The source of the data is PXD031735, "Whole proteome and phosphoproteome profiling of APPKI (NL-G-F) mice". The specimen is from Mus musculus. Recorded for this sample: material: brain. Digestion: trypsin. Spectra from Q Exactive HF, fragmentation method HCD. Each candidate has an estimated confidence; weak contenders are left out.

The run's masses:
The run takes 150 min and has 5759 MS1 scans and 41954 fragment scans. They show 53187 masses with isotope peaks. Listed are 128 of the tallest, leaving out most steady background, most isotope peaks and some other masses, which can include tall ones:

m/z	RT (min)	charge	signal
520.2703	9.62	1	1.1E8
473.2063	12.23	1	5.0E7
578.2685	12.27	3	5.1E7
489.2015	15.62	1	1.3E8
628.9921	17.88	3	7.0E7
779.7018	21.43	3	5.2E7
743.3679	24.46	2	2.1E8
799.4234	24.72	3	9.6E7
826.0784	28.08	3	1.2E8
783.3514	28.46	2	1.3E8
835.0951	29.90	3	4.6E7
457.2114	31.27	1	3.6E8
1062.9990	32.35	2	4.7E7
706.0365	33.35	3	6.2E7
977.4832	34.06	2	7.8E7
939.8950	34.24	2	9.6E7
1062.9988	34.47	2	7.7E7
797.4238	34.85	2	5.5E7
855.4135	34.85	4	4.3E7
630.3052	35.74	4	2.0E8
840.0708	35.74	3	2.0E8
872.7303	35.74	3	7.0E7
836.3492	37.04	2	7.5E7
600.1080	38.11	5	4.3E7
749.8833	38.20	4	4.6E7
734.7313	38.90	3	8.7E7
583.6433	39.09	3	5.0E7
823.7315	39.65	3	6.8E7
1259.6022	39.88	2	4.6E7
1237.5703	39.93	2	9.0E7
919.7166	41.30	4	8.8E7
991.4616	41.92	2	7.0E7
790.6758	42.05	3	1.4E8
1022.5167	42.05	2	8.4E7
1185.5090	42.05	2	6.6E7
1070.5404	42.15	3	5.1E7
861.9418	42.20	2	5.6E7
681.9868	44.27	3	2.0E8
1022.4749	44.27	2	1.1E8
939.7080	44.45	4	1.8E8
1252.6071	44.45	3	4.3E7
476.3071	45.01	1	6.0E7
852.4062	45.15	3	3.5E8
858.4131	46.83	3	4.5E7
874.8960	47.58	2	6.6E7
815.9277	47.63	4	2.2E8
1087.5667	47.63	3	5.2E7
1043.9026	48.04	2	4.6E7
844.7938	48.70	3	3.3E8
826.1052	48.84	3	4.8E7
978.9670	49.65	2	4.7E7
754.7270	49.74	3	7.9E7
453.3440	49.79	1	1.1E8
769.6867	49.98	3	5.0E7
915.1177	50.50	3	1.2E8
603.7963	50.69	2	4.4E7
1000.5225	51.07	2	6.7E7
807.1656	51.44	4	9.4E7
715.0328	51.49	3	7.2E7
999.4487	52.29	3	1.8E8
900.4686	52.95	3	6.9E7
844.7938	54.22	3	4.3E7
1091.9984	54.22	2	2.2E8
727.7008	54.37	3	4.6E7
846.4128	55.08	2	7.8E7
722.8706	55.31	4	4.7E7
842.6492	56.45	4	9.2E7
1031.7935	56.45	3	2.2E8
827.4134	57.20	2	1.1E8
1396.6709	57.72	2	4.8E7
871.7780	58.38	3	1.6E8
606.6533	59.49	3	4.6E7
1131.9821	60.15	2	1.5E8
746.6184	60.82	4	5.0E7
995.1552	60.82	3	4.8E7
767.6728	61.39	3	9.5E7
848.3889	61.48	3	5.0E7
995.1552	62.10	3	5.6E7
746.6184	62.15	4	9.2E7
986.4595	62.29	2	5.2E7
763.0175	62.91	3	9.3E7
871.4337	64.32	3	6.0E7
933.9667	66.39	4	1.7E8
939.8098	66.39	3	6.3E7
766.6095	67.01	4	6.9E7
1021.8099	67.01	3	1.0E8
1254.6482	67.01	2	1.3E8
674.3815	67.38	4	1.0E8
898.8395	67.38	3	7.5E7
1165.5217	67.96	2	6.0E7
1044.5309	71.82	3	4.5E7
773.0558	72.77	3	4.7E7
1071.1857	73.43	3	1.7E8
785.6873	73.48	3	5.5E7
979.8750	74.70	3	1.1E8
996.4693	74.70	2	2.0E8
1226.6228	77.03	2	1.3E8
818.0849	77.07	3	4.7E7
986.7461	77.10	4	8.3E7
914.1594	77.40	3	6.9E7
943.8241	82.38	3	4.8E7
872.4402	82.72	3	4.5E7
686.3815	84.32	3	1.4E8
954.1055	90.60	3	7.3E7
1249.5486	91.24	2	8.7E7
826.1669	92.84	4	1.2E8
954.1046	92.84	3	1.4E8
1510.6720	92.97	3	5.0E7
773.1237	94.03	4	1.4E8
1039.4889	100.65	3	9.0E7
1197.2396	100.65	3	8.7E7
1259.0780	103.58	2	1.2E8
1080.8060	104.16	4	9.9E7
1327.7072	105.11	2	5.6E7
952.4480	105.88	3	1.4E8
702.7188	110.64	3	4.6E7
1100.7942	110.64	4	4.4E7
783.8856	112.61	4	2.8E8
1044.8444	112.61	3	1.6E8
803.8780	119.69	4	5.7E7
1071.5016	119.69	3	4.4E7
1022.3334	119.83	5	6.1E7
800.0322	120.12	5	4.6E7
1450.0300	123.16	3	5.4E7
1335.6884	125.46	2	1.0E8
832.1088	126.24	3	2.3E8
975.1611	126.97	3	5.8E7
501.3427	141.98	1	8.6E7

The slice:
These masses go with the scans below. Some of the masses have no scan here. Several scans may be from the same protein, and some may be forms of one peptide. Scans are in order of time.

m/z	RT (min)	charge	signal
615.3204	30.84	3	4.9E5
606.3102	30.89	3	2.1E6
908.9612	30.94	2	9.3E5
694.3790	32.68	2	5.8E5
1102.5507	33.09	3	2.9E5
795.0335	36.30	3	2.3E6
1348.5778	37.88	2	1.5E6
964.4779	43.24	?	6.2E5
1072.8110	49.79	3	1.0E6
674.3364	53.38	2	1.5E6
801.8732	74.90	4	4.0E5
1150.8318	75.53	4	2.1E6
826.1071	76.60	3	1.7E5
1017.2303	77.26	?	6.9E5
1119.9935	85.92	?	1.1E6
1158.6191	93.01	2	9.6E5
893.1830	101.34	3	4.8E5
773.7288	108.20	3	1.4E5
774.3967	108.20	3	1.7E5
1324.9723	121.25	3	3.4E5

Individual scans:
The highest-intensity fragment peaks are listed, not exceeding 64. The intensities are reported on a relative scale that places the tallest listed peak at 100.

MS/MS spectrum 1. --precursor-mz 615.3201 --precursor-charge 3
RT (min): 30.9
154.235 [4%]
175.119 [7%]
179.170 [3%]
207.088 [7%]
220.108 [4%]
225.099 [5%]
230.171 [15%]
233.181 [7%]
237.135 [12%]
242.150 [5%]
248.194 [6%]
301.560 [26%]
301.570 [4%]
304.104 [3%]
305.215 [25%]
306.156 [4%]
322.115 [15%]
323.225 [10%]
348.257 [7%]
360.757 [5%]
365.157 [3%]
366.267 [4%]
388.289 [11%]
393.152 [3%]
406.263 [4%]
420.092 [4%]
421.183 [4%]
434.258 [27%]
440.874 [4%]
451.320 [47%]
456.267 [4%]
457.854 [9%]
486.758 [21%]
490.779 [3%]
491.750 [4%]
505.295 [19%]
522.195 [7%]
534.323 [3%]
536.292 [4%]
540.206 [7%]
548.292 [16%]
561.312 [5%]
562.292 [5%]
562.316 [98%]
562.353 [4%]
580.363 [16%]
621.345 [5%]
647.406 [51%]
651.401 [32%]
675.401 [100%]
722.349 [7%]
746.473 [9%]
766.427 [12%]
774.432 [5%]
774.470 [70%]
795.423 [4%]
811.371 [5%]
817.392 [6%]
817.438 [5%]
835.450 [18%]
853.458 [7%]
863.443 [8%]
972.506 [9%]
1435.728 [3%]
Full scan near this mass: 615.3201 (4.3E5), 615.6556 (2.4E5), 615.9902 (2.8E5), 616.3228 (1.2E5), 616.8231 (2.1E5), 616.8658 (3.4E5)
Fragment assignments: 451.320 y1, 580.363 y2, 651.401 y3, 766.427 y4, 434.258 b1, 505.295 b2, 562.316 b3, 675.401 b4, 774.470 b5, 456.267 b6++, 562.353 y2-H2O, 835.450 y5-H3PO4, 972.506 y6-H3PO4, 486.758 y6-H3PO4++, 536.292 y7-H3PO4++, 621.345 y9-H3PO4++, 490.779 b7-H3PO4++, 548.292 b8-H3PO4++, 406.263 a1, 534.323 a3, 647.406 a4, 746.473 a5, 237.135 internal-VH, 242.150 internal-AGI, 420.092 internal-HS(ph)D, 305.215 tag ion
Putative peptide: (tmtpro)-EAGIVHS(ph)DAEK(tmtpro) 99%
Source protein: Pinin (Pnn, O35691)

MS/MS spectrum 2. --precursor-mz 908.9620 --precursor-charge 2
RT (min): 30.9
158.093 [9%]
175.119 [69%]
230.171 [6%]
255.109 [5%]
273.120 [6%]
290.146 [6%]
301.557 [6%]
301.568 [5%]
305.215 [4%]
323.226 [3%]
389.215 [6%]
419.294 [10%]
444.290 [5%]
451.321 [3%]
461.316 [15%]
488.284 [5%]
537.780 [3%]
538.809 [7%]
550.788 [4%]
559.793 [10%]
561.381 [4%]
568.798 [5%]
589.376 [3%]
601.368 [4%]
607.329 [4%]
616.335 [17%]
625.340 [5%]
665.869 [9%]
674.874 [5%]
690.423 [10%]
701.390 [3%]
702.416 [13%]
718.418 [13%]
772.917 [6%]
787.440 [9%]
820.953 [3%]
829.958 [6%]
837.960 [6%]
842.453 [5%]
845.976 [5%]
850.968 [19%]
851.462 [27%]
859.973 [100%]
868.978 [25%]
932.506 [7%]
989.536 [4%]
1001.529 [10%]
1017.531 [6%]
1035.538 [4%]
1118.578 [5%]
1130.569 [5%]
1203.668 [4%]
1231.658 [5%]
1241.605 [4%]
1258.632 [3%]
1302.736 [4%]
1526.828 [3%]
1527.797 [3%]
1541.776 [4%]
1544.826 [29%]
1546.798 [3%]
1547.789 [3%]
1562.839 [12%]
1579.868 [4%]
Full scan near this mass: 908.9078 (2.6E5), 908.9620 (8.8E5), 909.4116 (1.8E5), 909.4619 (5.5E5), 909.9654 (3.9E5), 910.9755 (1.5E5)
Fragment assignments: 175.119 y1, 290.146 y2, 389.215 y3, 488.284 y4, 601.368 y5, 702.416 y6, 932.506 y8, 461.316 b1, 589.376 b2, 718.418 b3, 158.093 y1-NH3, 273.120 y2-NH3, 1001.529 y9-H3PO4, 1130.569 y10-H3PO4, 1258.632 y11-H3PO4, 701.390 b3-NH3, 787.440 b4-H3PO4, 1017.531 b6-H3PO4, 1118.578 b7-H3PO4, 559.793 b7-H3PO4++, 1231.658 b8-H3PO4, 616.335 b8-H3PO4++, 665.869 b9-H3PO4++, 1544.826 b11-H3PO4, 772.917 b11-H3PO4++, 561.381 a2, 690.423 a3, 859.973 precursor-H3PO4++, 305.215 tag ion
Putative peptide: (tmtpro)-RQES(ph)TETLVVDR 98%
Source protein: TRAF3-interacting protein 1 (Traf3ip1, Q149C2)

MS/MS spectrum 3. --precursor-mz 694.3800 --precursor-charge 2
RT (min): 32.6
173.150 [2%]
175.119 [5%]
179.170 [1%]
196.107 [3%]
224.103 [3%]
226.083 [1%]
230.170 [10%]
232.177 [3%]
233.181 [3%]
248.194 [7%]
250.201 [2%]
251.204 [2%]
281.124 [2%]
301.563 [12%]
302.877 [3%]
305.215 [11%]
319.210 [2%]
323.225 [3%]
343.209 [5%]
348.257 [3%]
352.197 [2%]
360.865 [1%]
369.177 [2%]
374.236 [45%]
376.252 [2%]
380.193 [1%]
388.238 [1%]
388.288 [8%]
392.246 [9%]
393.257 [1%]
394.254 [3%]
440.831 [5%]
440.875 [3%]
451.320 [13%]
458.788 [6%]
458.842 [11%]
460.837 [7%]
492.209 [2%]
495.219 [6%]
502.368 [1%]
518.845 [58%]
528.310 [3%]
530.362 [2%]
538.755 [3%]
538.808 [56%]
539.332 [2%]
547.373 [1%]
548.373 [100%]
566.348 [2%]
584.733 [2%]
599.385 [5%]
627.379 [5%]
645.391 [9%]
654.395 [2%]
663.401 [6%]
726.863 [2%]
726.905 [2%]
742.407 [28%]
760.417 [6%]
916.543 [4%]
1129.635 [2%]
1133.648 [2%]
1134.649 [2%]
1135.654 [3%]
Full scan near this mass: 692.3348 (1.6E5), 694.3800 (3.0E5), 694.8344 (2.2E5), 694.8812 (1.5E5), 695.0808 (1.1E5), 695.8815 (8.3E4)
Fragment assignments: 451.320 y1, 548.373 y2, 663.401 y3, 916.543 y6, 530.362 y2-H2O, 528.310 b3-H3PO4, 627.379 b4-H3PO4, 742.407 b5-H3PO4, 645.391 precursor-H3PO4++, 369.177 internal-PGVD, 305.215 tag ion
Putative peptide: (tmtpro)-S(ph)PGVDPK(tmtpro) 90%
Source protein: Protein piccolo (Pclo, Q9QYX7)

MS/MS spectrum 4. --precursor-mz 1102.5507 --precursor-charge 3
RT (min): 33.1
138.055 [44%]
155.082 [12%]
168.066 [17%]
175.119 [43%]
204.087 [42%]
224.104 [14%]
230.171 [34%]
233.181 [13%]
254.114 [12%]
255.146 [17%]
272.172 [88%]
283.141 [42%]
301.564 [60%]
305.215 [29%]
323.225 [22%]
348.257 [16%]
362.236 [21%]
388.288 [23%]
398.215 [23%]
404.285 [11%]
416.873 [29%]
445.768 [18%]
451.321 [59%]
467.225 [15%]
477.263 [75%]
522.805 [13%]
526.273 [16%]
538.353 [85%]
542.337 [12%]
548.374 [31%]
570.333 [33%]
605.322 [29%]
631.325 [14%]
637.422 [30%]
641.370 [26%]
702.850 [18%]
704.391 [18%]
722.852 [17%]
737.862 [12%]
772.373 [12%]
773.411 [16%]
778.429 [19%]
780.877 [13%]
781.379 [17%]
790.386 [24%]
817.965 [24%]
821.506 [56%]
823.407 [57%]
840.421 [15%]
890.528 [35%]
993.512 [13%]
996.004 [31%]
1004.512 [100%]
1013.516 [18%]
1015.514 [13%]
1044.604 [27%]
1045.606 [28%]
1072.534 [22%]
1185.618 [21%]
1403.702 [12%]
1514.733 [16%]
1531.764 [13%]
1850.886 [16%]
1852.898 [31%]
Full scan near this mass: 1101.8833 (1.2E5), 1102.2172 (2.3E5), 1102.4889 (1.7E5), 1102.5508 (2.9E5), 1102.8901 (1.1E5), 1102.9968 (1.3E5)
Fragment assignments: 451.321 y1, 538.353 y2, 637.422 y3, 821.506 y5, 362.236 b1, 570.333 b3, 641.370 b4, 778.429 b5, 890.528 y6-H3PO4, 445.768 y6-H3PO4++, 1044.604 y8-H3PO4, 522.805 y8-H3PO4++, 702.850 b13-H2O++, 1072.534 b21-H2O++, 542.337 a3, 283.141 internal-PGQ, 467.225 internal-PSPGQ, 305.215 tag ion, 1045.606 y8-H3PO4 iso1
Putative peptide: (tmtpro)-GAHAHSGPTSAGSSSVPSPGQPGS(ph)PSVSK(tmtpro) at M+2 80% or something unlisted 20%
Source protein: Protein piccolo (Pclo, Q9QYX7), if the peptide is right

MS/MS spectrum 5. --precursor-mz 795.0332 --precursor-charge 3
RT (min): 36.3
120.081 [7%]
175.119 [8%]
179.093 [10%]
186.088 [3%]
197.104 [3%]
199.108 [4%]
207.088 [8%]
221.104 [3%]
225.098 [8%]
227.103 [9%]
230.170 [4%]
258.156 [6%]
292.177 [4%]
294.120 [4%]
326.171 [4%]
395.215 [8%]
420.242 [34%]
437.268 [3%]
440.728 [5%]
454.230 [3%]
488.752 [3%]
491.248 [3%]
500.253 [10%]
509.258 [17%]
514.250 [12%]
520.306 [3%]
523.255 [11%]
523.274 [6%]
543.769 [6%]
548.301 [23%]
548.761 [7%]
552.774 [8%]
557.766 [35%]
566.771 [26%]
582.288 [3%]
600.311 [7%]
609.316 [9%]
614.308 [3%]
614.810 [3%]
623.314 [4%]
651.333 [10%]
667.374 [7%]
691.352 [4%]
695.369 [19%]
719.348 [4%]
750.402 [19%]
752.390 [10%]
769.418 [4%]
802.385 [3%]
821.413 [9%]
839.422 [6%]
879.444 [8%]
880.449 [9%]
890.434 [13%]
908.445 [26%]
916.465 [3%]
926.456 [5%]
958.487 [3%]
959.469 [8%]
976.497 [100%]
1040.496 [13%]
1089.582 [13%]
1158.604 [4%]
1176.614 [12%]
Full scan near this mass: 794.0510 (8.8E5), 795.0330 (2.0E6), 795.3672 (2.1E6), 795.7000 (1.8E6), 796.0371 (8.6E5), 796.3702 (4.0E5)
Fragment assignments: 175.119 y1, 1040.496 y8, 420.242 b1, 548.301 b2, 695.369 b3, 752.390 b4, 839.422 b5, 926.456 b6, 258.156 y2-CH4SO, 395.215 y3-CH4SO, 523.274 y4-CH4SO, 651.333 y5-CH4SO, 750.402 y6-CH4SO, 879.444 y7-CH4SO, 976.497 y8-CH4SO, 1089.582 y9-CH4SO, 821.413 b5-H2O, 908.445 b6-H2O, 523.255 b7-H2O++, 566.771 b8-H3PO4++, 623.314 b9-H3PO4++, 520.306 a2, 667.374 a3, 326.171 internal-PEV, 454.230 internal-PEVQ, 582.288 internal-PEVQQ, 719.348 internal-PEVQQH, 120.081 imm F
Putative peptide: (tmtpro)-DQFGSSHS(ph)LPEVQQHM(ox)R 75% or (tmtpro)-DQFGSS(ph)HSLPEVQQHM(ox)R 20%
Source protein: Protein piccolo (Pclo, Q9QYX7)

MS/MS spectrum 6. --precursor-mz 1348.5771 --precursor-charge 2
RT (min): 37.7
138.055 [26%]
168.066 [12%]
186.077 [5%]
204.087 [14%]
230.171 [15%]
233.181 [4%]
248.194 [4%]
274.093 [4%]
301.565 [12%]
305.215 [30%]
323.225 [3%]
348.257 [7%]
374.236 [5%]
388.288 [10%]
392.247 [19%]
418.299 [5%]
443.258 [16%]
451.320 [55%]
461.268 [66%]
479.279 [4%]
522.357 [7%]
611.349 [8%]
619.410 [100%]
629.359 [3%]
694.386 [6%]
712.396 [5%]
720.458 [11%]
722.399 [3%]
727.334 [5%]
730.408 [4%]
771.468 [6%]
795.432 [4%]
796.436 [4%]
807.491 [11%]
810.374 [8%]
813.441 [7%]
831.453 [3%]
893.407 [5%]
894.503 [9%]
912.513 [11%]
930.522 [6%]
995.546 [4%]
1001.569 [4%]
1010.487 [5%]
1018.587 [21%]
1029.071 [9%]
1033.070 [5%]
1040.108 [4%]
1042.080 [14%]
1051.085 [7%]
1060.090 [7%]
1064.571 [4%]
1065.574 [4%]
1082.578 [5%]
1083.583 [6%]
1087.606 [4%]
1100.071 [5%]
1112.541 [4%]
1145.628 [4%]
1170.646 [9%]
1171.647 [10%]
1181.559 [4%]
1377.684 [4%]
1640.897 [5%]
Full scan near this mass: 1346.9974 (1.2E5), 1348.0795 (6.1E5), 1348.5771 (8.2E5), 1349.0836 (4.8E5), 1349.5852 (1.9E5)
Fragment assignments: no assignments
Putative peptide: none found

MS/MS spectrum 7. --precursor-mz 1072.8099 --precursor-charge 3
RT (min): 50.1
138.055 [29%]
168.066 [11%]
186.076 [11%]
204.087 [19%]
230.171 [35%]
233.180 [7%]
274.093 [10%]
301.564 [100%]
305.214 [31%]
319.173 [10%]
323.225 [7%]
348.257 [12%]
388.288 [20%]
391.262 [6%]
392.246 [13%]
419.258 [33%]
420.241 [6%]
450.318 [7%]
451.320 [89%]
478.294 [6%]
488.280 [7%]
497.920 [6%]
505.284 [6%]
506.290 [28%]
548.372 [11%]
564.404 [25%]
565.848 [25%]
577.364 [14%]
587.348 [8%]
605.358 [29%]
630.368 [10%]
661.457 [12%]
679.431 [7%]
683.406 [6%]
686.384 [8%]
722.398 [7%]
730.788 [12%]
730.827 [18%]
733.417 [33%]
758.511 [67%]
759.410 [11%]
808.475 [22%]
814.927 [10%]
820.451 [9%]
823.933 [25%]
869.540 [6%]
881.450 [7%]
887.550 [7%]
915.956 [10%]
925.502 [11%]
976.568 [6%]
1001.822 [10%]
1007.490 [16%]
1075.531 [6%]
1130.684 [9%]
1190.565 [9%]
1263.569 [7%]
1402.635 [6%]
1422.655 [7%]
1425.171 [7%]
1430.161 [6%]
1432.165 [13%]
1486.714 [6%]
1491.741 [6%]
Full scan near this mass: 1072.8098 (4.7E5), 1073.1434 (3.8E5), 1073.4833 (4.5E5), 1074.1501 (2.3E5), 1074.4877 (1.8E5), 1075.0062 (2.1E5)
Fragment assignments: 451.320 y1, 564.404 y2, 661.457 y3, 758.511 y4, 887.550 y5, 1130.684 y7, 565.848 y7++, 630.368 y8++, 759.410 y10++, 823.933 y11++, 881.450 y12++, 419.258 b1, 506.290 b2, 605.358 b3, 733.417 b4, 820.451 b5, 869.540 y5-H2O, 814.927 y11-H2O++, 915.956 y13-H3PO4++, 488.280 b2-H2O, 587.348 b3-H2O, 1075.531 b8-H3PO4, 1190.565 b9-H3PO4, 391.262 a1, 478.294 a2, 577.364 a3, 305.214 tag ion
Putative peptide: (tmtpro)-NSVQSGES(ph)DS(ph)DEEEESREPPIK(tmtpro) 85% or (tmtpro)-NSVQS(ph)GESDS(ph)DEEEESREPPIK(tmtpro) 15%
Source protein: E3 ubiquitin-protein ligase MYCBP2 (Mycbp2, Q7TPH6)

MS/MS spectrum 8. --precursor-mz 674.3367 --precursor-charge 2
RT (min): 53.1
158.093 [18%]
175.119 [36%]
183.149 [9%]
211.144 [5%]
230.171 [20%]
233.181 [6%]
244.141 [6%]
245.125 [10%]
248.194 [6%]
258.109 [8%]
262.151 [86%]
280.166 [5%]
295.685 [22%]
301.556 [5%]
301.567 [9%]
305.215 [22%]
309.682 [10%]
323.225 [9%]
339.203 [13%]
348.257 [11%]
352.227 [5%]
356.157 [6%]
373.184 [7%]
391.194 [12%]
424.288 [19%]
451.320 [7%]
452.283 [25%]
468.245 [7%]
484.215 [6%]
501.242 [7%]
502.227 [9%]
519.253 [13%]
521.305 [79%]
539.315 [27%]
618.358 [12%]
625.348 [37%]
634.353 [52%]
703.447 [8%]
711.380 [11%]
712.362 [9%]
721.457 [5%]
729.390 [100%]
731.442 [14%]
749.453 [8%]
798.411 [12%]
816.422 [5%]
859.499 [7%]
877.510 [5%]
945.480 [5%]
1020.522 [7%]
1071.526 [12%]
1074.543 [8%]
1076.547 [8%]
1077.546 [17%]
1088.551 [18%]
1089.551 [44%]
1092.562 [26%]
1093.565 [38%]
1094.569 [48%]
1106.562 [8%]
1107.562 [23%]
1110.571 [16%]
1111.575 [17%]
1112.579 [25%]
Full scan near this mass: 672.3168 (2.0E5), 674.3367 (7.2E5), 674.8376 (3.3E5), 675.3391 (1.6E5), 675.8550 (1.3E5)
Fragment assignments: 175.119 y1, 262.151 y2, 391.194 y3, 519.253 y4, 729.390 y6, 452.283 b1, 158.093 y1-NH3, 244.141 y2-H2O, 245.125 y2-NH3, 373.184 y3-H2O, 501.242 y4-H2O, 502.227 y4-NH3, 711.380 y6-H2O, 712.362 y6-NH3, 798.411 y7-H3PO4, 521.305 b2-H3PO4, 618.358 b3-H3PO4, 731.442 b4-H3PO4, 859.499 b5-H3PO4, 424.288 a1, 625.348 precursor-H3PO4++, 183.149 internal-PI-CO, 211.144 internal-PI, 258.109 internal-QE, 339.203 internal-PIQ, 468.245 internal-PIQE, 305.215 tag ion
Putative peptide: (tmtpro)-FS(ph)PIQESR 99%
Source protein: Protein piccolo (Pclo, Q9QYX7)

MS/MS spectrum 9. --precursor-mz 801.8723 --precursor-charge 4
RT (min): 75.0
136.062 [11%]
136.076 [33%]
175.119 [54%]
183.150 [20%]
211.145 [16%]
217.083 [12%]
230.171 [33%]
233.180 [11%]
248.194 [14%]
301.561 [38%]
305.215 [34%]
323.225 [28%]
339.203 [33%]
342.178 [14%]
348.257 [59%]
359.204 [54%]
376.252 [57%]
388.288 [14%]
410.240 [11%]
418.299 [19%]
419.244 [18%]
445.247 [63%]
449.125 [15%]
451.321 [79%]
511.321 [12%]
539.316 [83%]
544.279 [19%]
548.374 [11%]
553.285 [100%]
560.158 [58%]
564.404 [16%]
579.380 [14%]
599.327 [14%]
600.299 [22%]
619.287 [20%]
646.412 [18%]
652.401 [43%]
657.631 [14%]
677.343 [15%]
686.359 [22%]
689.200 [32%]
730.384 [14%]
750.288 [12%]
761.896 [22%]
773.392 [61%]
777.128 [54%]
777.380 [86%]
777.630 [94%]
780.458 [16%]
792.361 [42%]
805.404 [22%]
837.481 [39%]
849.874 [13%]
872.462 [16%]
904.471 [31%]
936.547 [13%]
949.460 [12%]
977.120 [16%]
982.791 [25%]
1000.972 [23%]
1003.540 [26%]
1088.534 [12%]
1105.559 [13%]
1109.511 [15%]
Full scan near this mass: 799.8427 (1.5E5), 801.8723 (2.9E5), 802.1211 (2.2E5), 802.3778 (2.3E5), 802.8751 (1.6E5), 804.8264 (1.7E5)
Fragment assignments: 175.119 y1, 359.204 y3, 445.247 y8++, 1105.559 y10, 553.285 y10++, 376.252 b1, 539.316 b2, 652.401 b3, 780.458 b4, 837.481 b5, 936.547 b6, 761.896 b11++, 342.178 y3-NH3, 599.327 y5-NH3, 686.359 y6-NH3, 773.392 y7-NH3, 872.462 y8-NH3, 1088.534 y10-NH3, 544.279 y10-H2O++, 792.361 y14-H3PO4++, 849.874 y15-H3PO4++, 1000.972 b15-H3PO4++, 348.257 a1, 511.321 a2, 777.128 precursor-H3PO4++++, 217.083 internal-SE, 136.076 imm Y, 305.215 tag ion, 777.380 precursor-H3PO4++++ iso1, 777.630 precursor-H3PO4++++ iso2
Putative peptide: (tmtpro)-AYLQGVAEDRDYMS(ph)DSEVSSTRPSR at M+1 98%
Source protein: Protein piccolo (Pclo, Q9QYX7)

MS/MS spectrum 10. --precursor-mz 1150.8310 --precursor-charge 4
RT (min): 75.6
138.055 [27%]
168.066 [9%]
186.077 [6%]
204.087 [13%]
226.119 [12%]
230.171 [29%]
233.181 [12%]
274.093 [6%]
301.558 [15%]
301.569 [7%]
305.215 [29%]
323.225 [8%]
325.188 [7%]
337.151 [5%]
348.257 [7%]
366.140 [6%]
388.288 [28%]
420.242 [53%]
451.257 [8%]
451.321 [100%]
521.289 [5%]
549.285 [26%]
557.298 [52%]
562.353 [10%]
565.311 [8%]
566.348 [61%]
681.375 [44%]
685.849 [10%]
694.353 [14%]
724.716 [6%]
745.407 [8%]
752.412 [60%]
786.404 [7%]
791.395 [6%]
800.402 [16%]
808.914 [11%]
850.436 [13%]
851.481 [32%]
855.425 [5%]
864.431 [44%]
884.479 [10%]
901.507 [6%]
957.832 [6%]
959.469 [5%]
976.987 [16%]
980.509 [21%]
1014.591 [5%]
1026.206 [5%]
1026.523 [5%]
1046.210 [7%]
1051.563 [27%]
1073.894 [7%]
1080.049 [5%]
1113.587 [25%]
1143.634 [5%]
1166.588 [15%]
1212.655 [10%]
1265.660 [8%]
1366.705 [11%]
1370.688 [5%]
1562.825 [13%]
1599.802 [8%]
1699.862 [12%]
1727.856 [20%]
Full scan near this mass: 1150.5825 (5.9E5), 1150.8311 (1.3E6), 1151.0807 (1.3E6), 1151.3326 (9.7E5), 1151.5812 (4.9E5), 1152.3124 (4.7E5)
Fragment assignments: 451.321 y1, 566.348 y2, 681.375 y3, 752.412 y4, 851.481 y5, 1051.563 y7, 1166.588 y8, 1265.660 y9, 1366.705 y10, 1562.825 y12, 420.242 b1, 549.285 b2, 745.407 b4, 901.507 b5, 451.257 b5++, 1113.587 b7, 557.298 b7++, 1370.688 b9, 685.849 b9++, 1599.802 b11, 800.402 b11++, 1727.856 b12, 864.431 b12++, 976.987 b14++, 1026.523 b15++, 884.479 b5-NH3, 791.395 b11-H2O++, 855.425 b12-H2O++, 521.289 a2, 1699.862 a12, 226.119 internal-QP, 325.188 internal-PQV, 562.353 internal-EK(tmtpro), 565.311 internal-PVRPD, 1014.591 internal-PQVQEK(tmtpro), 305.215 tag ion
Putative peptide: (tmtpro)-DEPVRPDQETQQPQVQEK(tmtpro)ES(ph)PVTVDAEVADDK(tmtpro) at M+1 98%
Source protein: TP53-binding protein 1 (Tp53bp1, P70399)

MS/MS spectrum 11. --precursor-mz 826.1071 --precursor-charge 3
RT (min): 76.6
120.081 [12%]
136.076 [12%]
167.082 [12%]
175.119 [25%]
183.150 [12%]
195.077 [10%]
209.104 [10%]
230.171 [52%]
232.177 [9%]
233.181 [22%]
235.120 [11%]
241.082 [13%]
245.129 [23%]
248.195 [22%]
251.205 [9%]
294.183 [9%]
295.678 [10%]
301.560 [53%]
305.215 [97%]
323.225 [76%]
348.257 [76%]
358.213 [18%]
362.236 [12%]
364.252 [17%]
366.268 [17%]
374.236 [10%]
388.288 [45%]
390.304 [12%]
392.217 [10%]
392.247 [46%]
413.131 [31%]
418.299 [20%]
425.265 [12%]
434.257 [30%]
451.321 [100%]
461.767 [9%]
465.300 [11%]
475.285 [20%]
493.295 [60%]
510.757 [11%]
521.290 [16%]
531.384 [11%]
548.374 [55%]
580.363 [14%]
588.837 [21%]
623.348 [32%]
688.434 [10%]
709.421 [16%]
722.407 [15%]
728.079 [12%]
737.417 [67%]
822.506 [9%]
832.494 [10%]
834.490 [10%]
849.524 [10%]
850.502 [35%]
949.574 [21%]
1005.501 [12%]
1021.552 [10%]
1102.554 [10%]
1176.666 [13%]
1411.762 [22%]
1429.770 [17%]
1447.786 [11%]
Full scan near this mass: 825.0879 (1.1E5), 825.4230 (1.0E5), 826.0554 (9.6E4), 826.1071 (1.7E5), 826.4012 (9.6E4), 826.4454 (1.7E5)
Fragment assignments: 451.321 y1, 849.524 y5, 425.265 y5++, 1176.666 y8, 588.837 y8++, 392.247 b1, 493.295 b2, 737.417 b4, 850.502 b5, 949.574 b6, 623.348 y9-H3PO4++, 1429.770 y11-H3PO4, 475.285 b2-H2O, 832.494 b5-H2O, 364.252 a1, 465.300 a2, 709.421 a4, 822.506 a5, 358.213 internal-PFI, 120.081 imm F, 305.215 tag ion
Putative peptide: (tmtpro)-STPFIVPSS(ph)PTEQGGRK(tmtpro) 95%
Source protein: TP53-binding protein 1 (Tp53bp1, P70399)

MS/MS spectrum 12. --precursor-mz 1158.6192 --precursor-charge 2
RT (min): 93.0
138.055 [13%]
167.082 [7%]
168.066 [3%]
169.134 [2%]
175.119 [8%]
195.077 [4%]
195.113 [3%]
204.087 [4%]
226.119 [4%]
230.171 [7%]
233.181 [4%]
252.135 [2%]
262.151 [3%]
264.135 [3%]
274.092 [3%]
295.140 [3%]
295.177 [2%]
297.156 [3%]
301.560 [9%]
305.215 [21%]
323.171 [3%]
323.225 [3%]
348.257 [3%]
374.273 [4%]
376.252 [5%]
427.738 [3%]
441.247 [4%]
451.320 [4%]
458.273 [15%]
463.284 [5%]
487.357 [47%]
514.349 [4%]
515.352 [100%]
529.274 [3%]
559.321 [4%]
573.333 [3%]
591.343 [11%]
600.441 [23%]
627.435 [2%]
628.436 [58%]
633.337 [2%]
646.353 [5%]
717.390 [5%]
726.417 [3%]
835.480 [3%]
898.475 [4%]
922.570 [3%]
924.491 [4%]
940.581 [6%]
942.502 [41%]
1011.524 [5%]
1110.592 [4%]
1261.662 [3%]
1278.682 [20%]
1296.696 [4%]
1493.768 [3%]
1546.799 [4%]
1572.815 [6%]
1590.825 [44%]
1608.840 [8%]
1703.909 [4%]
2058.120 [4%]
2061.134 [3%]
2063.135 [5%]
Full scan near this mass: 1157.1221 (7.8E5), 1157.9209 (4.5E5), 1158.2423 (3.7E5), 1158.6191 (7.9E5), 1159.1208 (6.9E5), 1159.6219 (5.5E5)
Fragment assignments: 175.119 y1, 262.151 y2, 458.273 y4, 559.321 y5, 646.353 y6, 717.390 y7, 942.502 y9, 515.352 b2, 628.436 b3, 940.581 b6, 441.247 y4-NH3, 924.491 y9-H2O, 1011.524 y10-H3PO4, 1110.592 y11-H3PO4, 1278.682 y13-H3PO4, 1493.768 y15-H3PO4, 1590.825 y16-H3PO4, 1703.909 y17-H3PO4, 922.570 b6-H2O, 374.273 a1, 487.357 a2, 600.441 a3, 226.119 internal-QP, 297.156 internal-QPA, 305.215 tag ion
Putative peptide: (tmtpro)-PLLPSQPAVS(ph)PQASTPVSR 99%
Source protein: TP53-binding protein 1 (Tp53bp1, P70399)

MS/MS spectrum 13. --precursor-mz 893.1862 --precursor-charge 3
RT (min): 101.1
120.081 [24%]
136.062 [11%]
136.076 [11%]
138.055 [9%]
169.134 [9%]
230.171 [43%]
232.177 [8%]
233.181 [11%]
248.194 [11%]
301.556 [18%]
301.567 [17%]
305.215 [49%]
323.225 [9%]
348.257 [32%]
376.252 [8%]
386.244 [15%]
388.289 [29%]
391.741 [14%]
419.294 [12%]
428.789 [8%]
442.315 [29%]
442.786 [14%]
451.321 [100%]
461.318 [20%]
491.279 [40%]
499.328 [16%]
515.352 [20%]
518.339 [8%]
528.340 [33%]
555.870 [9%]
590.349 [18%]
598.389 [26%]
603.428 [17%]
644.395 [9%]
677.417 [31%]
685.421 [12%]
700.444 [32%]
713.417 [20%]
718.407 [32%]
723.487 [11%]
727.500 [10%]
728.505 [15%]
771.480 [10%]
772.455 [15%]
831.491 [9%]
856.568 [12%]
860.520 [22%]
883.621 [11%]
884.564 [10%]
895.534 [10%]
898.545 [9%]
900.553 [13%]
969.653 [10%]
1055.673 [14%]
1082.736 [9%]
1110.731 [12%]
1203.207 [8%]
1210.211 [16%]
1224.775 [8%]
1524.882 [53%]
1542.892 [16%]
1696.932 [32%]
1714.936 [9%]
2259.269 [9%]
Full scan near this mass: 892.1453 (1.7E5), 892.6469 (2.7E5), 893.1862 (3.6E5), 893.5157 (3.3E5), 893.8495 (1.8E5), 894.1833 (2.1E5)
Fragment assignments: no assignments
Putative peptide: not identified

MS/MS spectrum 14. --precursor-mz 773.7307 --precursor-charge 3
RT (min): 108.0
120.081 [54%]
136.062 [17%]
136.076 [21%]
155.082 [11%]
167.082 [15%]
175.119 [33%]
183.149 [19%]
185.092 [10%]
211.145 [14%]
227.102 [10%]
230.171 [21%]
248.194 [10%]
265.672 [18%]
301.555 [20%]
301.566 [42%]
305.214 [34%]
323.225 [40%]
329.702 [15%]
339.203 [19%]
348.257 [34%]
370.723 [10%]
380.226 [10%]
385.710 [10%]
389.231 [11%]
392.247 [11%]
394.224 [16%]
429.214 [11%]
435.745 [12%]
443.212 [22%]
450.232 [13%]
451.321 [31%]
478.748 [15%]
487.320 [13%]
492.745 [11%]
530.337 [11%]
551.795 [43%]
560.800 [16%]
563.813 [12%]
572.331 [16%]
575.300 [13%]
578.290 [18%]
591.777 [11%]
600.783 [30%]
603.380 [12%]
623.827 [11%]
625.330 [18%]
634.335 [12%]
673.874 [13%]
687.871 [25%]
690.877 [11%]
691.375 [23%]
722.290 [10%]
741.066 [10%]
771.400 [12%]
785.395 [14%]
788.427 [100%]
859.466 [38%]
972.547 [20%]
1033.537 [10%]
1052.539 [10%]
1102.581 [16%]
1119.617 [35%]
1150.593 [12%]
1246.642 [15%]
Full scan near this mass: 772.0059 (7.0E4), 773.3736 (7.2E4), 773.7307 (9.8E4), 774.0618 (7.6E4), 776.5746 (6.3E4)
Fragment assignments: 175.119 y1, 450.232 y4, 578.290 y5, 691.375 y6, 788.427 y7, 859.466 y8, 972.547 y9, 1119.617 y10, 443.212 b4++, 492.745 b5++, 600.783 b7++, 771.400 y7-NH3, 385.710 y7-H2O++, 530.337 b2-H3PO4, 265.672 b2-H3PO4++, 329.702 b3-H3PO4++, 394.224 b4-H3PO4++, 1102.581 b7-H3PO4, 551.795 b7-H3PO4++, 591.777 b7-H2O++, 625.330 b8-H3PO4++, 741.066 precursor-H3PO4+++, 183.149 internal-PL-CO, 211.145 internal-PL, 339.203 internal-PLQ, 120.081 imm F, 305.214 tag ion
Putative peptide: (tmtpro)-RS(ph)QEVTDFLAPLQTSSR 99%
Source protein: Protein piccolo (Pclo, Q9QYX7)

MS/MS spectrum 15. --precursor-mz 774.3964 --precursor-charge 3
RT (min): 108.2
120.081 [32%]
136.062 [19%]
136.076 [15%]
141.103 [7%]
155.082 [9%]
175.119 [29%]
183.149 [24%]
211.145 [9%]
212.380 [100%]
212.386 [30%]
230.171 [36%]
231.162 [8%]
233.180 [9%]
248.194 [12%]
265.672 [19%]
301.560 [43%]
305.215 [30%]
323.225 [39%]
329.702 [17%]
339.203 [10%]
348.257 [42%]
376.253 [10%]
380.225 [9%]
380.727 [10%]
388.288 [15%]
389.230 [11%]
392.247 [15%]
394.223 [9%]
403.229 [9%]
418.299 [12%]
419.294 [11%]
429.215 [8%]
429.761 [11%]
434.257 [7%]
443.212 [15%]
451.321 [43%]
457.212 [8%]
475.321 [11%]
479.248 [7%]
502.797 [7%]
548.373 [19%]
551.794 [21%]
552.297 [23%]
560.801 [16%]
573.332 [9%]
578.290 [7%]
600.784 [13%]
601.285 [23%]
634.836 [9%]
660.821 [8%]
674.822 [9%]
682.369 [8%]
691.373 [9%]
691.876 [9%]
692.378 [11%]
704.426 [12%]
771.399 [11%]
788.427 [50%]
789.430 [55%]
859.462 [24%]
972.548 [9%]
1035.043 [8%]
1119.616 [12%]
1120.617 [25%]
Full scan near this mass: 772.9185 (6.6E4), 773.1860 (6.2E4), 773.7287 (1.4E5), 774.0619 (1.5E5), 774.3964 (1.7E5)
Fragment assignments: 175.119 y1, 578.290 y5, 691.373 y6, 788.427 y7, 859.462 y8, 972.548 y9, 1119.616 y10, 231.162 b1++, 443.212 b4++, 600.784 b7++, 771.399 y7-NH3, 265.672 b2-H3PO4++, 329.702 b3-H3PO4++, 394.223 b4-H3PO4++, 551.794 b7-H3PO4++, 339.203 internal-PLQ, 120.081 imm F, 305.215 tag ion, 552.297 b7-H3PO4++ iso1, 601.285 b7++ iso1, 692.378 y6 iso1, 789.430 y7 iso1, 1120.617 y10 iso1
Putative peptide: (tmtpro)-RS(ph)QEVTDFLAPLQTSSR at M+2 99%
Source protein: Protein piccolo (Pclo, Q9QYX7)

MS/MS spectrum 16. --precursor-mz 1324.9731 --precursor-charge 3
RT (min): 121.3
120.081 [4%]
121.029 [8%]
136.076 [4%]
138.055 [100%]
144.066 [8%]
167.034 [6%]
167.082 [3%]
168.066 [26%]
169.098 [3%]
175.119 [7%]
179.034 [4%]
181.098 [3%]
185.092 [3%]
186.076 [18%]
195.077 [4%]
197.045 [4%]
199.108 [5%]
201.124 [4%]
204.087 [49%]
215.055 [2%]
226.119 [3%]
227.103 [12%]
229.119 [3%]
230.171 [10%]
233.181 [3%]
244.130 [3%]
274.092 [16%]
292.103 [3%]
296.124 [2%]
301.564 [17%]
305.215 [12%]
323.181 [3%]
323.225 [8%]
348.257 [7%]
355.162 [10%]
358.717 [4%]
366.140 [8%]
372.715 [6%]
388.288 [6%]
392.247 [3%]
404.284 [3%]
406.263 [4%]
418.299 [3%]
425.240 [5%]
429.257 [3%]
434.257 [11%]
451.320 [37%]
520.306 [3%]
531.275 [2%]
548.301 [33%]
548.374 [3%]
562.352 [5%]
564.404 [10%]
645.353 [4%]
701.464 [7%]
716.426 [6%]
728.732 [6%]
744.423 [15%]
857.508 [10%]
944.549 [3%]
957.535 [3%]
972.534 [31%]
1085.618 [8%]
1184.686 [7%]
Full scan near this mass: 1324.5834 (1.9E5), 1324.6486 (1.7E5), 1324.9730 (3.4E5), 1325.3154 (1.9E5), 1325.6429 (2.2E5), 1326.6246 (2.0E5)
Fragment assignments: 451.320 y1, 564.404 y2, 701.464 y3, 944.549 y5, 434.257 b1, 548.301 b2, 645.353 b3, 744.423 b4, 857.508 b5, 972.534 b6, 1085.618 b7, 1184.686 b8, 531.275 b2-NH3, 406.263 a1, 520.306 a2, 716.426 a4, 355.162 internal-PEQ, 425.240 internal-PVLD, 120.081 imm F, 305.215 tag ion
Putative peptide: (tmtpro)-ENPVLDIVS(ph)N(deam)PEQSAVEQGDSNSSFNEHLK(tmtpro) 15% or (tmtpro)-ENPVLDIVS(ph)NPEQSAVEQGDSN(deam)SSFNEHLK(tmtpro) 15% or (tmtpro)-ENPVLDIVSNPEQSAVEQGDS(ph)NSSFNEHLK(tmtpro) at M+1 10% or (tmtpro)-ENPVLDIVS(ph)NPEQSAVEQGDSNSSFNEHLK(tmtpro) at M+1 10% or something unlisted 50%
Source protein: TP53-binding protein 1 (Tp53bp1, P70399), if the peptide is right

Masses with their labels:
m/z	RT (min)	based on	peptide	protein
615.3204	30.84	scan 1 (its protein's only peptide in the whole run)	(tmtpro)-EAGIVHS(ph)DAEK(tmtpro)	Pnn (rests on one peptide)
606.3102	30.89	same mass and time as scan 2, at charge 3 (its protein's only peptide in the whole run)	(tmtpro)-RQES(ph)TETLVVDR	Traf3ip1 (rests on one peptide)
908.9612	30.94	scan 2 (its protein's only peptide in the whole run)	(tmtpro)-RQES(ph)TETLVVDR	Traf3ip1 (rests on one peptide)
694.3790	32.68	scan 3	(tmtpro)-S(ph)PGVDPK(tmtpro)	Pclo
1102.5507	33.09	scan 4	(tmtpro)-GAHAHSGPTSAGSSSVPSPGQPGS(ph)PSVSK(tmtpro) at M+2 (uncertain)	Pclo, if the peptide is right
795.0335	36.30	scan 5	(tmtpro)-DQFGSSHS(ph)LPEVQQHM(ox)R (site uncertain)	Pclo
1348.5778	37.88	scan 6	unlabelled	-
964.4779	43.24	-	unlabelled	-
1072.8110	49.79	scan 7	(tmtpro)-NSVQSGES(ph)DS(ph)DEEEESREPPIK(tmtpro) (site uncertain)	Mycbp2
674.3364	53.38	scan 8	(tmtpro)-FS(ph)PIQESR	Pclo
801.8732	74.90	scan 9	(tmtpro)-AYLQGVAEDRDYMS(ph)DSEVSSTRPSR at M+1	Pclo
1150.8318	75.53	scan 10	(tmtpro)-DEPVRPDQETQQPQVQEK(tmtpro)ES(ph)PVTVDAEVADDK(tmtpro) at M+1	Tp53bp1
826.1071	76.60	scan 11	(tmtpro)-STPFIVPSS(ph)PTEQGGRK(tmtpro)	Tp53bp1
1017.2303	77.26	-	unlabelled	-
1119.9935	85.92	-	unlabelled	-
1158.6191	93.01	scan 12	(tmtpro)-PLLPSQPAVS(ph)PQASTPVSR	Tp53bp1
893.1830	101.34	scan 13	unlabelled	-
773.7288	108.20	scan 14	(tmtpro)-RS(ph)QEVTDFLAPLQTSSR	Pclo
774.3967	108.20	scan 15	(tmtpro)-RS(ph)QEVTDFLAPLQTSSR at M+2	Pclo
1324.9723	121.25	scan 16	(tmtpro)-ENPVLDIVS(ph)N(deam)PEQSAVEQGDSNSSFNEHLK(tmtpro) (only a guess)	Tp53bp1, if the peptide is right

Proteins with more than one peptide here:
- Scans 3, 5, 8, 9, 14 and 15: 5 peptides of Protein piccolo (Pclo, Q9QYX7). These scans cover residues 3750-3774, 4015-4031, 4131-4138, 4318-4334 and 4544-4550 of its 5068 residues. Scan 4 may belong here too.
- Scans 10, 11 and 12: 3 peptides of TP53-binding protein 1 (Tp53bp1, P70399). These scans cover residues 374-390, 420-438 and 832-863 of its 1969 residues. Scan 16 may belong here too.